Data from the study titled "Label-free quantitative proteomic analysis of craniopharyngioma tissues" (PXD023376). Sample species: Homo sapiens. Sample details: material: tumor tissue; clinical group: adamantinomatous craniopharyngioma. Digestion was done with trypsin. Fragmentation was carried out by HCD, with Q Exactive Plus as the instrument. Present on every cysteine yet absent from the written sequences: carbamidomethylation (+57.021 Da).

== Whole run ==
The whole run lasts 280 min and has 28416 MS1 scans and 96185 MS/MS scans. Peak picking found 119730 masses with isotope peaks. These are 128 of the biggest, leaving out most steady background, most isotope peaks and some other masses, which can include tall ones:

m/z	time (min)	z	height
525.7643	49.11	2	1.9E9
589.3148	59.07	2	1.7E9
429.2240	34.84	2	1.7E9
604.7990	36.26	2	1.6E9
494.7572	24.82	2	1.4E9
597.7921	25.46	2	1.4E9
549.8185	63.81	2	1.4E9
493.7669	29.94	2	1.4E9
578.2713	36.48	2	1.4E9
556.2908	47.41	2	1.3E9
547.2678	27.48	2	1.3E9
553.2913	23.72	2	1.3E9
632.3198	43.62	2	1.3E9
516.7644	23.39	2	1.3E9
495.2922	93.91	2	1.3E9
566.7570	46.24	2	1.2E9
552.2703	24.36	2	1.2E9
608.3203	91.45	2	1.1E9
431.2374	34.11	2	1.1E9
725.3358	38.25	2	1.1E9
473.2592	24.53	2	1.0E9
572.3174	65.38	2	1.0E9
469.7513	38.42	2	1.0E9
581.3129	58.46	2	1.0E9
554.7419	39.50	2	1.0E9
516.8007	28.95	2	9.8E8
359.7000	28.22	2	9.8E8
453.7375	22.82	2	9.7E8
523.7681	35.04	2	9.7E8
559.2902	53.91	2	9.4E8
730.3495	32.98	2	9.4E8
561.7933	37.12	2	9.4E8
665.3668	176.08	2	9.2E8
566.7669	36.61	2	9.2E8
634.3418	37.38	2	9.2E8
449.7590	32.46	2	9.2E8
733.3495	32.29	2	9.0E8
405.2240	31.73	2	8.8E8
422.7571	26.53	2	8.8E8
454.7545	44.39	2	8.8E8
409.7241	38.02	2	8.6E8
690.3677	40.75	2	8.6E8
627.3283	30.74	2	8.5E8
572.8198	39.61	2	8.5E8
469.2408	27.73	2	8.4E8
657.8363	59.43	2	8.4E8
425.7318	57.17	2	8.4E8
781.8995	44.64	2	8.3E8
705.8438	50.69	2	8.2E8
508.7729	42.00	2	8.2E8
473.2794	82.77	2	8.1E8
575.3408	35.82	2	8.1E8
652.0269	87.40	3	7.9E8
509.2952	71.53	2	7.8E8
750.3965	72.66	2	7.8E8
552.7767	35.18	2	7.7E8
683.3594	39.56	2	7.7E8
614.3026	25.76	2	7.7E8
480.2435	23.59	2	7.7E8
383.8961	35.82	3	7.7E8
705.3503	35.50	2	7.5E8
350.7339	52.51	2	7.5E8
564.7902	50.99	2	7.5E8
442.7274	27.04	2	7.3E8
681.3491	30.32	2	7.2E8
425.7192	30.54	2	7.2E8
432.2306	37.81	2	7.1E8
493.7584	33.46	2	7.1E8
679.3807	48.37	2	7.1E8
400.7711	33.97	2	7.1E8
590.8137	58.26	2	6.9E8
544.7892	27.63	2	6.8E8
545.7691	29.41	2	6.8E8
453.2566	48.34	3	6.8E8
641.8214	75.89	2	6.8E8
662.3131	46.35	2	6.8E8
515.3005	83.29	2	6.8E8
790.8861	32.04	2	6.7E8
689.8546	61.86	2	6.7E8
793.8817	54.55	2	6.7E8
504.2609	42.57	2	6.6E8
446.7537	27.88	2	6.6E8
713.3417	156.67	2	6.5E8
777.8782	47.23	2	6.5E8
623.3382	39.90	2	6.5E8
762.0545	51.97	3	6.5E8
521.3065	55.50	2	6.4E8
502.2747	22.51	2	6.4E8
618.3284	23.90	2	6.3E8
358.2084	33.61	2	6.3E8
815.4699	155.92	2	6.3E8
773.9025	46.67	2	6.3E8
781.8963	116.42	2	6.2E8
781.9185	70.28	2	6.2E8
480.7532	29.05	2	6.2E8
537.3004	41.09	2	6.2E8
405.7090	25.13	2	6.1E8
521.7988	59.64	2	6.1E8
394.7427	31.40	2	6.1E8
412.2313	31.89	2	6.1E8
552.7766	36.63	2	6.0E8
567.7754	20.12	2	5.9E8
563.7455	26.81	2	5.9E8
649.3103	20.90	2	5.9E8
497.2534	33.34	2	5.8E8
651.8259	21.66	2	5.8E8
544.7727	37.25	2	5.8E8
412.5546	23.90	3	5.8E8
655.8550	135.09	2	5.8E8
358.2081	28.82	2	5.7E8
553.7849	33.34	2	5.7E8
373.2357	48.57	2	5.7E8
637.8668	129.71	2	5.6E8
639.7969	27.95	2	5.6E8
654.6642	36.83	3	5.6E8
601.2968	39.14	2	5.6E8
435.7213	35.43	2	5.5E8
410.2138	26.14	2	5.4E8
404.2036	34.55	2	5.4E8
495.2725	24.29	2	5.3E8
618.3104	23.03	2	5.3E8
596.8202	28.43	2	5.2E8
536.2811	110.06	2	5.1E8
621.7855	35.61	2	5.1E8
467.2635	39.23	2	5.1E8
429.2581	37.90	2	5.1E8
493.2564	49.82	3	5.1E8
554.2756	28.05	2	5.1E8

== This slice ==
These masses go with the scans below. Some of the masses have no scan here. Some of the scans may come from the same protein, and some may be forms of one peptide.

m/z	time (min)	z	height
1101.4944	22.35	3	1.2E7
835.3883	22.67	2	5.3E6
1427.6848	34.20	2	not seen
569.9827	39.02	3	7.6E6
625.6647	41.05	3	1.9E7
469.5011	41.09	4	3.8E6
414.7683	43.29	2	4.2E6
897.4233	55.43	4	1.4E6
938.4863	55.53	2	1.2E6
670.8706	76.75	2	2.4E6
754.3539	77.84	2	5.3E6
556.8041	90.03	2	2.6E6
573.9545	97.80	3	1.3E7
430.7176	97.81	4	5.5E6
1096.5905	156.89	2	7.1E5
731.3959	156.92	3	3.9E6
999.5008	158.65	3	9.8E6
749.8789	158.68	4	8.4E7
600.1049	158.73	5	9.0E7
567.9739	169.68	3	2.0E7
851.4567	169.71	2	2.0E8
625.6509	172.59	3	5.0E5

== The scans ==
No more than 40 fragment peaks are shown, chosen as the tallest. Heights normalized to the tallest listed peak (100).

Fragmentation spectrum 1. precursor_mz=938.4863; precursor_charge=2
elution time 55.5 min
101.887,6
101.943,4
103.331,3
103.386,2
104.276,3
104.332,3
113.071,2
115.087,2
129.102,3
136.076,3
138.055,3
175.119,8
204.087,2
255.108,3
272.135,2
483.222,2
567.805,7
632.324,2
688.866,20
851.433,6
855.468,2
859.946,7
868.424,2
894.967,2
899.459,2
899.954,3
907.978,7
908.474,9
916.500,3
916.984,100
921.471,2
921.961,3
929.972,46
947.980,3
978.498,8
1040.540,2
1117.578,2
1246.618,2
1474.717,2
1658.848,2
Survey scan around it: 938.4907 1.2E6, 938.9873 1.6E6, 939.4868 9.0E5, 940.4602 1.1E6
Identified fragments: 136.076: Y immonium, 175.119: y1, 255.108: b2-NH3, 272.135: b2, 483.222: b4-NH3, 567.805: y9^2, 632.324: y10^2, 688.866: y11^2, 851.433: b14^2, 929.972: p-NH3^2, 978.498: y8, 1117.578: y9-NH3, 1246.618: y10-NH3, 1474.717: b12
Likeliest peptide: RN[Deamidated]LDIERPTYTNLNR
Posterior probability: 50%
Also possible: R[Deamidated]NLDIERPTYTNLNR, probability 45%

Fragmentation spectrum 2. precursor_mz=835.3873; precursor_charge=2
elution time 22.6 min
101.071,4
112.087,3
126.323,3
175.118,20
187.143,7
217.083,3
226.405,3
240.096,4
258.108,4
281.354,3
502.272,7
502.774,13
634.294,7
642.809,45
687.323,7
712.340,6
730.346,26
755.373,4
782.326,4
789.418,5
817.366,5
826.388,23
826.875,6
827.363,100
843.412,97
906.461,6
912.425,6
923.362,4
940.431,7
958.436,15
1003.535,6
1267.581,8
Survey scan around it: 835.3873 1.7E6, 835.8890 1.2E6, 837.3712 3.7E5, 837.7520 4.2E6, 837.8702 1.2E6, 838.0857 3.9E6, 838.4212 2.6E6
Identified fragments: 101.071: a2, 112.087: R-NH3 immonium, 175.118: y1, 240.096: int(AGE-H2O), 258.108: int(AGE), 634.294: y13-NH3^2, 642.809: y13^2, 687.323: y7, 712.340: b8, 826.388: p-H2O^2, 826.875: p-NH3^2, 827.363: b9, 843.412: y9, 940.431: y10-H2O, 958.436: y10, 1267.581: y13-NH3
Likeliest peptide: GAAGEP[Oxidation]GRDGVPGGP[Oxidation]GMR
Posterior probability: 20%
Also possible: GAAGEP[Oxidation]GRDGVP[Oxidation]GGPGMR, probability 20%

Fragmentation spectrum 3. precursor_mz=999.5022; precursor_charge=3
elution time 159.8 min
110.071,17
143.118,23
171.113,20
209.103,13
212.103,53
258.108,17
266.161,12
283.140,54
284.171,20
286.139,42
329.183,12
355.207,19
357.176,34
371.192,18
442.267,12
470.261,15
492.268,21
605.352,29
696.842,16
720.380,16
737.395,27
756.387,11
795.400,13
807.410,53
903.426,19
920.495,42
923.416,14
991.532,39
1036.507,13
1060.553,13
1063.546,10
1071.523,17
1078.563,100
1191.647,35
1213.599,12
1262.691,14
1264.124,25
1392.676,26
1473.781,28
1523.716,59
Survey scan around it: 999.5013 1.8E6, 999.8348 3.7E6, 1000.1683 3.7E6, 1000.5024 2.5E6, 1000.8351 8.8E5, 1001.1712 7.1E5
Identified fragments: 110.071: H immonium, 143.118: a2, 171.113: b2, 209.103: int(AH), 212.103: int(PN), 258.108: int(ADA), 266.161: y2-H2O, 283.140: int(PNA), 284.171: y2, 286.139: b3, 329.183: a4, 355.207: y3, 357.176: b4, 371.192: int(ADAL), 442.267: a5, 470.261: b5, 492.268: y4, 605.352: y5, 696.842: b14^2, 720.380: y6, 737.395: y14^2, 756.387: b8, 807.410: y7, 903.426: b18^2, 920.495: y8, 991.532: y9, 1060.553: y10-H2O, 1063.546: b11, 1071.523: y20^2, 1078.563: y10, 1191.647: y11, 1213.599: y23^2, 1262.691: y12, 1264.124: y24^2, 1392.676: b14, 1473.781: y14, 1523.716: b15
Likeliest peptide: VADALTNAVAHVDDMPNALSALSDLHAHK
Posterior probability: 99%
Also possible: -

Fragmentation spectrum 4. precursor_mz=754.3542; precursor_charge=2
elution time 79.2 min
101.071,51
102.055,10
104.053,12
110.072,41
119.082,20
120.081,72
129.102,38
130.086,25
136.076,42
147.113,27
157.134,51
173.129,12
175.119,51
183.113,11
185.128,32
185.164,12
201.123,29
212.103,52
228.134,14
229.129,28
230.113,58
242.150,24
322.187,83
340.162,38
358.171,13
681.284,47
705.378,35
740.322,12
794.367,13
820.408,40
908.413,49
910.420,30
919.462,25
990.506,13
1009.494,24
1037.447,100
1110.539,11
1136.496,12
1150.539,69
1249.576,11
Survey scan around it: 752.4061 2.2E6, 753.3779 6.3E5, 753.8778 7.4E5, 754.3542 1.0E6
Identified fragments: 101.071: a2, 102.055: E immonium, 120.081: F immonium, 175.119: y1, 212.103: b3-H2O, 228.134: int(NI), 230.113: b3, 242.150: int(QI), 322.187: y2, 340.162: b4-H2O, 358.171: b4, 681.284: y5, 794.367: y6, 908.413: y7, 1037.447: y8, 1150.539: y9
Likeliest peptide: AGTQIENIDEDFR
Posterior probability: 99%
Also possible: -

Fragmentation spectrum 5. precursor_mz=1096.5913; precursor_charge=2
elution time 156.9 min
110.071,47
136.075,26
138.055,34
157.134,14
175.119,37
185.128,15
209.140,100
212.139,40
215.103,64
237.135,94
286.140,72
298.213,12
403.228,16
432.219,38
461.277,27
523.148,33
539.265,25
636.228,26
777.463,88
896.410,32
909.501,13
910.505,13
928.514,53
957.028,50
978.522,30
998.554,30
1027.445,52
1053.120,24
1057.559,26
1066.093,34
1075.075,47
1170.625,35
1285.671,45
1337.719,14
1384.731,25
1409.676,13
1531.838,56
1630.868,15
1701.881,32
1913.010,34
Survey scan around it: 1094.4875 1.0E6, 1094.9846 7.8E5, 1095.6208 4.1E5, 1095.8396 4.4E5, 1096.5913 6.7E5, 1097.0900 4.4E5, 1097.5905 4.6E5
Identified fragments: 110.071: H immonium, 175.119: y1, 209.140: a2, 237.135: b2, 403.228: y3, 910.505: y8-H2O, 928.514: y8, 1057.559: y9, 1170.625: y10, 1285.671: y11, 1384.731: y12, 1630.868: y14, 1701.881: y15
Likeliest peptide: HVPRAVFVDLEPTVIDEVR isolated at M+1
Posterior probability: 99%
Also possible: -

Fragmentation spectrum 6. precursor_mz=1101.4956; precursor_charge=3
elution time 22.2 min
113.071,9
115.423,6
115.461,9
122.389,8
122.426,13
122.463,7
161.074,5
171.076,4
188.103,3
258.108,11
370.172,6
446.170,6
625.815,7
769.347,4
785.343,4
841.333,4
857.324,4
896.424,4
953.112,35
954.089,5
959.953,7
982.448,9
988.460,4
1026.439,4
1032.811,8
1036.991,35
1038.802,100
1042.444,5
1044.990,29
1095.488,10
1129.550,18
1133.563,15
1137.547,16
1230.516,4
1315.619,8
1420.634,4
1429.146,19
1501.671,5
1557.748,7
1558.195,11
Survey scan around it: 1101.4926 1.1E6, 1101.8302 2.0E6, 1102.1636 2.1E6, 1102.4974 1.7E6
Identified fragments: 161.074: a2, 258.108: int(P[Oxidation]GS), 446.170: b5, 625.815: y13^2, 959.953: y20^2, 988.460: y21^2, 1036.991: y22^2, 1038.802: y34^3, 1095.488: p-H2O^3, 1129.550: y24^2, 1230.516: b14, 1315.619: y28^2, 1420.634: y31-NH3^2, 1429.146: y31^2
Likeliest peptide: GMP[Oxidation]GSP[Oxidation]GGP[Oxidation]GSDGKPGPP[Oxidation]GSQGESGRP[Oxidation]GPP[Oxidation]GPSGPR
Posterior probability: 30%
Also possible: -

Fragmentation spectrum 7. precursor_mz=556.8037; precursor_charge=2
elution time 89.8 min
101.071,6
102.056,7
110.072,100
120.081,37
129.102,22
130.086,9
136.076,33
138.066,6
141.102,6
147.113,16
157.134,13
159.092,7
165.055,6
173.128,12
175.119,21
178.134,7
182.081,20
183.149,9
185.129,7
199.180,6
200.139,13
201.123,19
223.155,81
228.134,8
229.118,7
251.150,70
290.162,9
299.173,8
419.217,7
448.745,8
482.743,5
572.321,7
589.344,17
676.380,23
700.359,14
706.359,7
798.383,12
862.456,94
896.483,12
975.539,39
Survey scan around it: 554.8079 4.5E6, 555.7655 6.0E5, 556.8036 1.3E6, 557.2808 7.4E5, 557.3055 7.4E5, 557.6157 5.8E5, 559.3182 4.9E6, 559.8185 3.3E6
Identified fragments: 110.072: H immonium, 120.081: F immonium, 159.092: W immonium, 175.119: y1, 223.155: a2, 251.150: b2, 419.217: b3-H2O, 572.321: y5-NH3, 589.344: y5, 676.380: y6, 862.456: y7, 975.539: y8
Likeliest peptide: HLWSPFGLR
Posterior probability: 99%
Also possible: -

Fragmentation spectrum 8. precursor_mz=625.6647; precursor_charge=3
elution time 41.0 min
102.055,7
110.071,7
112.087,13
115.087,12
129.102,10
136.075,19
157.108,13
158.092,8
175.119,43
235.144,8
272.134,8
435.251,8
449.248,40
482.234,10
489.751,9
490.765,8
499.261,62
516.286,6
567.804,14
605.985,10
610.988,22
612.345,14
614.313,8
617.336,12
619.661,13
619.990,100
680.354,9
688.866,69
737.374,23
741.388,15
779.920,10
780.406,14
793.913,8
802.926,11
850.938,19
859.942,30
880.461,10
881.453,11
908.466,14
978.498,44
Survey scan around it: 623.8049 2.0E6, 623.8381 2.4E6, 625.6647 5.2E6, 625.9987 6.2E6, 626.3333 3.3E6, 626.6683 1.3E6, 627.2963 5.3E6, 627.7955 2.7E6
Identified fragments: 102.055: E immonium, 112.087: R-NH3 immonium, 136.075: Y immonium, 157.108: y1-H2O, 158.092: y1-NH3, 175.119: y1, 272.134: y2-NH3, 449.248: b7^2, 482.234: b4-NH3, 489.751: y8^2, 499.261: b4, 516.286: y4, 567.804: y9^2, 612.345: b5, 617.336: y5, 619.661: p-H2O^3, 619.990: p-NH3^3, 680.354: b11^2, 688.866: y11^2, 737.374: b12^2, 741.388: b6, 780.406: y6, 793.913: b13^2, 802.926: y13^2, 850.938: b14^2, 859.942: y14^2, 880.461: b7-NH3, 881.453: y7, 978.498: y8
Likeliest peptide: RNLDIERPTYTNLNR
Posterior probability: 99%
Also possible: -

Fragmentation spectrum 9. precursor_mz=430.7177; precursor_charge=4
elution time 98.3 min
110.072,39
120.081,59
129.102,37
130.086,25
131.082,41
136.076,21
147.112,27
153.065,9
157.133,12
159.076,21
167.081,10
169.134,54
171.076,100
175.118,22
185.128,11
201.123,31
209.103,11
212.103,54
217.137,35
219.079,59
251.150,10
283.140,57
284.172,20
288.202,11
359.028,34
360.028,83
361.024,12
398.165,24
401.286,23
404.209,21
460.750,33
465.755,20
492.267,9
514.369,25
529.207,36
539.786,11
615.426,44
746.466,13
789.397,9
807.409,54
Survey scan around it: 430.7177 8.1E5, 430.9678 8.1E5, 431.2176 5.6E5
Against scan 3, this peptide measures about 1276.64 Da lighter. Shared peaks include scan 3's y2, y4 and y7.
Identified fragments: 110.072: H immonium, 129.102: y1-H2O, 130.086: y1-NH3, 147.112: y1, 219.079: a2, 283.140: int(PNA), 284.172: y2, 404.209: y7^2, 460.750: y8^2, 492.267: y4, 529.207: b5, 539.786: y10^2, 789.397: y7-H2O, 807.409: y7
Likeliest peptide: DMPNALSALSDLHAHK
Posterior probability: 90%
Also possible: -

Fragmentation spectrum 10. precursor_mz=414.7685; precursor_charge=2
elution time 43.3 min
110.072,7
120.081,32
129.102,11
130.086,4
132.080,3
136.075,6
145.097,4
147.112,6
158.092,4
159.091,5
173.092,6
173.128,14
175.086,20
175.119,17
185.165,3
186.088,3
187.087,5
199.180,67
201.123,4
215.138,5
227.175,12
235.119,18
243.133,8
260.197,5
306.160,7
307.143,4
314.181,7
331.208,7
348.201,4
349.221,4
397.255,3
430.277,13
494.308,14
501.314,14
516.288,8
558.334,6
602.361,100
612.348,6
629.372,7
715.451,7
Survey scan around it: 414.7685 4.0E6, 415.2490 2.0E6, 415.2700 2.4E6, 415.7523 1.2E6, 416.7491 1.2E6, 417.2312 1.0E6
Identified fragments: 145.097: int(TA-CO), 158.092: y1-NH3, 173.092: int(TA), 175.119: y1, 199.180: a2, 215.138: int(IT), 227.175: b2, 314.181: y3-NH3, 331.208: y3, 349.221: y7-H2O^2, 430.277: y4, 501.314: y5, 602.361: y6, 715.451: y7
Likeliest peptide: LITAVGVR
Posterior probability: 99%
Also possible: -

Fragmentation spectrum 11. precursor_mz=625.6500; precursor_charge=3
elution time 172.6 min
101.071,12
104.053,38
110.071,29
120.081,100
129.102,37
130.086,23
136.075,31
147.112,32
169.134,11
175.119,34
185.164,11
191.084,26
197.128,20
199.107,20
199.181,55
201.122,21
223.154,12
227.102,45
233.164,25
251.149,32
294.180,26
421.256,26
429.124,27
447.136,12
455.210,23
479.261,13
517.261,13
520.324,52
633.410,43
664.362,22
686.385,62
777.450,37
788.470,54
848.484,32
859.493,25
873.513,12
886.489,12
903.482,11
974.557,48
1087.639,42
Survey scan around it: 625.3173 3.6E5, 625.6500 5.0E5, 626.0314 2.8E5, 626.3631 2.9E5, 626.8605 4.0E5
Identified fragments: nothing assigned
Likeliest peptide: no peptide assigned
Seems to contain ions of: HIVAVLPEIDPVLFQGK (3+), giving 147.112: y1, 251.149: b2, 421.256: b4, 479.261: y4, 520.324: b5, 633.410: b6, 788.470: y7

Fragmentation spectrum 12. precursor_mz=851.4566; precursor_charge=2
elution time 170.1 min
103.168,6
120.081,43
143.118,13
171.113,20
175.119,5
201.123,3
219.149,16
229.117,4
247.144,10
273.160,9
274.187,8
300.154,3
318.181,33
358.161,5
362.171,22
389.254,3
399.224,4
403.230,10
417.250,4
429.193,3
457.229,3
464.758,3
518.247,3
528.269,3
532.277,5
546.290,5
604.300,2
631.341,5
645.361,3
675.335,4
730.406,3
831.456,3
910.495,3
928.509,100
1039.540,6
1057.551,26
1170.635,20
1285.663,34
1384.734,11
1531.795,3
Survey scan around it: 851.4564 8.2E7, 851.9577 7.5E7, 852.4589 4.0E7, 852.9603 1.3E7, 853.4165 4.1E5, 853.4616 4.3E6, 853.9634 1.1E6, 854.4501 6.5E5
Identified fragments: 120.081: F immonium, 143.118: a2, 171.113: b2, 175.119: y1, 201.123: int(TV), 219.149: int(VF-CO), 229.117: int(DL), 247.144: int(VF), 274.187: y2, 318.181: b3, 358.161: int(DLE), 362.171: int(FVD), 389.254: a4, 403.230: y3, 417.250: b4, 457.229: int(VDLE), 464.758: y8^2, 532.277: b5, 631.341: y5, 645.361: b6, 730.406: y6, 831.456: y7, 910.495: y8-H2O, 928.509: y8, 1039.540: y9-H2O, 1057.551: y9, 1170.635: y10, 1285.663: y11, 1384.734: y12, 1531.795: y13
Likeliest peptide: AVFVDLEPTVIDEVR
Posterior probability: 99%
Also possible: -

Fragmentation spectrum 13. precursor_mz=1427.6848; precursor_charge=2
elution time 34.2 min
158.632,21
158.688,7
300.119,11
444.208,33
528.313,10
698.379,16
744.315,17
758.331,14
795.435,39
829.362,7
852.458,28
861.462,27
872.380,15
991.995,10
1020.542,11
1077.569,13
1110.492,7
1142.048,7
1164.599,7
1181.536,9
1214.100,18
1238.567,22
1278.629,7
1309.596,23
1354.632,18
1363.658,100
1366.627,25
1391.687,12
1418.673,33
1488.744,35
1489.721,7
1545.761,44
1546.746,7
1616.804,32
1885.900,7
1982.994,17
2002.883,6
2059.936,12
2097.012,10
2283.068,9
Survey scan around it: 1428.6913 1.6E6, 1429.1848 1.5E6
Identified fragments: 300.119: int(P[Oxidation]GE), 444.208: int(EKGE), 528.313: y5, 698.379: y7, 795.435: y8, 852.458: y9, 1020.542: y11, 1077.569: y12, 1164.599: y13, 1214.100: y28^2, 1238.567: b14, 1278.629: y15, 1309.596: b15, 1354.632: b32^2, 1363.658: y31^2, 1366.627: b16, 1391.687: y16, 1418.673: p-H2O^2, 1488.744: y17, 1545.761: y18, 1616.804: y19, 2002.883: b24, 2059.936: b25
Likeliest peptide: GAP[Oxidation]GEKGEGGP[Oxidation]P[Oxidation]GVAGPP[Oxidation]GGSGPAGPP[Oxidation]GPQGVK
Posterior probability: 35%
Also possible: -

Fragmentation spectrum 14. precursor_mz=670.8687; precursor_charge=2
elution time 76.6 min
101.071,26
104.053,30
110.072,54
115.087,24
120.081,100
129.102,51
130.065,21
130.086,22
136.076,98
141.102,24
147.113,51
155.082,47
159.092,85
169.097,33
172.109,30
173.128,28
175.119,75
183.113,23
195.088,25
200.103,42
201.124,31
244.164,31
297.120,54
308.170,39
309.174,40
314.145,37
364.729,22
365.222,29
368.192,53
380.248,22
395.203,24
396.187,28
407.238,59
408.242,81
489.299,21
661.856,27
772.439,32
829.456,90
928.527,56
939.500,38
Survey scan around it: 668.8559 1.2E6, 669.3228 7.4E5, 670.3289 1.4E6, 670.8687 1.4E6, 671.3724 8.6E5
Identified fragments: 101.071: a1, 129.102: y1-H2O, 130.086: y1-NH3, 147.113: y1, 159.092: W immonium, 172.109: a2, 200.103: b2, 297.120: b3-NH3, 314.145: b3, 395.203: b4-H2O, 396.187: b4-NH3, 489.299: y4, 772.439: y6, 829.456: y7, 928.527: y8
Likeliest peptide: QANVVGPWIQTK
Posterior probability: 99%
Also possible: -

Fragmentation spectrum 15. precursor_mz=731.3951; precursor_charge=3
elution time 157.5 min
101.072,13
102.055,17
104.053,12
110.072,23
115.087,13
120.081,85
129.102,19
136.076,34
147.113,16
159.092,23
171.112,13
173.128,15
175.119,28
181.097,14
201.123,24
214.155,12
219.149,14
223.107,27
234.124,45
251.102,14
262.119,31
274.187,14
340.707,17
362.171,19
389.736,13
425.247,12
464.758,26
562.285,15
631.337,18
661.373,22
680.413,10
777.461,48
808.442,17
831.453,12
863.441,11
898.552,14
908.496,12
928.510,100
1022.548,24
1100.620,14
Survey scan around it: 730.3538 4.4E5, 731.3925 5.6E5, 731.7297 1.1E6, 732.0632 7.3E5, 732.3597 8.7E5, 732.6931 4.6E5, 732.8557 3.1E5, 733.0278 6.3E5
Identified fragments: 102.055: E immonium, 110.072: H immonium, 120.081: F immonium, 171.112: int(AV), 173.128: int(TV-CO), 175.119: y1, 201.123: int(TV), 274.187: y2, 362.171: int(FVD), 425.247: int(VPR[Deamidated]A), 464.758: y8^2, 631.337: y5, 661.373: b6, 808.442: b7, 831.453: y7, 928.510: y8, 1022.548: b9
Likeliest peptide: HVPR[Deamidated]AVFVDLEPTVIDEVR
Posterior probability: 40%
Also possible: -

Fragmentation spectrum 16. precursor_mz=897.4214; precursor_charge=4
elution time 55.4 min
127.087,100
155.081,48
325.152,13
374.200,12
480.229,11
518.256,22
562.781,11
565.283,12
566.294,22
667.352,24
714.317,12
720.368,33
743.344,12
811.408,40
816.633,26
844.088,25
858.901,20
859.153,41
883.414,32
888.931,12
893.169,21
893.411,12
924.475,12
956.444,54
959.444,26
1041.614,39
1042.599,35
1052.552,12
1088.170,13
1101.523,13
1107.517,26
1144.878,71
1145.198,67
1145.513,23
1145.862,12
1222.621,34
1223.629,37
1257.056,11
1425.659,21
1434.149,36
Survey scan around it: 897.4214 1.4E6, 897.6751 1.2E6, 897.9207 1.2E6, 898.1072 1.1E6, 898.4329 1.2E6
Identified fragments: 127.087: a2, 155.081: b2, 325.152: b4, 374.200: y4, 480.229: y10^2, 518.256: y6, 565.283: y12^2, 566.294: int(P[Oxidation]GPQGL), 720.368: b8, 743.344: y16^2, 858.901: y37^4, 859.153: y37^4 isotope, 893.169: p-NH3^4, 956.444: y31^3, 959.444: y10, 1088.170: y35^3, 1144.878: y37^3, 1257.056: y27^2, 1425.659: y31-NH3^2, 1434.149: y31^2
Likeliest peptide: GPP[Oxidation]GPQGLP[Oxidation]GLAGTAGEP[Oxidation]GRDGNPGSDGLP[Oxidation]GRDGSP[Oxidation]GGK
Posterior probability: 30%
Also possible: -

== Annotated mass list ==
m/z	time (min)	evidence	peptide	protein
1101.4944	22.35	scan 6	GMP[Oxidation]GSP[Oxidation]GGP[Oxidation]GSDGKPGPP[Oxidation]GSQGESGRP[Oxidation]GPP[Oxidation]GPSGPR (only a guess)	COL3A1, if the peptide is right
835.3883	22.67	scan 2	GAAGEP[Oxidation]GRDGVPGGP[Oxidation]GMR (only a guess)	COL3A1, if the peptide is right
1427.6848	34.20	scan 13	GAP[Oxidation]GEKGEGGP[Oxidation]P[Oxidation]GVAGPP[Oxidation]GGSGPAGPP[Oxidation]GPQGVK (only a guess)	COL3A1, if the peptide is right
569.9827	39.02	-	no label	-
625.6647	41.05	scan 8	RNLDIERPTYTNLNR	TUBA1A (or a close relative)
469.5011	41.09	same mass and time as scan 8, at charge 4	RNLDIERPTYTNLNR	TUBA1A (or a close relative)
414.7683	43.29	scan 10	LITAVGVR	HK1
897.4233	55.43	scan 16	GPP[Oxidation]GPQGLP[Oxidation]GLAGTAGEP[Oxidation]GRDGNPGSDGLP[Oxidation]GRDGSP[Oxidation]GGK (only a guess)	COL3A1, if the peptide is right
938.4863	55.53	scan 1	RN[Deamidated]LDIERPTYTNLNR (site uncertain)	TUBA1A (or a close relative)
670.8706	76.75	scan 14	QANVVGPWIQTK	ACTN4
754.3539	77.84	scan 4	AGTQIENIDEDFR	ACTN4
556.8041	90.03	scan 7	HLWSPFGLR	MOGS
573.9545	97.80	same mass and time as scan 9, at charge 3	DMPNALSALSDLHAHK	HBA1 (or a close relative)
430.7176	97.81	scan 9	DMPNALSALSDLHAHK	HBA1 (or a close relative)
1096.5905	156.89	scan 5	HVPRAVFVDLEPTVIDEVR isolated at M+1	TUBA1A (or a close relative)
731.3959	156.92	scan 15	HVPR[Deamidated]AVFVDLEPTVIDEVR (only a guess)	TUBA1A (or a close relative), if the peptide is right
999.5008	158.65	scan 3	VADALTNAVAHVDDMPNALSALSDLHAHK	HBA1 (or a close relative)
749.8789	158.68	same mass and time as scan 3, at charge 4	VADALTNAVAHVDDMPNALSALSDLHAHK	HBA1 (or a close relative)
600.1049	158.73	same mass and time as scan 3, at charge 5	VADALTNAVAHVDDMPNALSALSDLHAHK	HBA1 (or a close relative)
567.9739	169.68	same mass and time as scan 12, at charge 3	AVFVDLEPTVIDEVR	TUBA1A (or a close relative)
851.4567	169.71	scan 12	AVFVDLEPTVIDEVR	TUBA1A (or a close relative)
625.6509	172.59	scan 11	no label	-

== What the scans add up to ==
- Scans 1, 5, 8 and 12: 3 peptides of Tubulin alpha-1A chain (TUBA1A, Q71U36). These scans cover residues 61-79 and 215-229 of its 451 residues. Each could also come from a close relative. Scan 15 may belong here too.
- Scans 3 and 9: 2 peptides of Hemoglobin subunit alpha (HBA1, P69905). These scans cover residues 63-91 of its 142 residues.
- Scans 4 and 14: 2 peptides of Alpha-actinin-4 (ACTN4, O43707). These scans cover residues 67-79 and 657-668 of its 911 residues.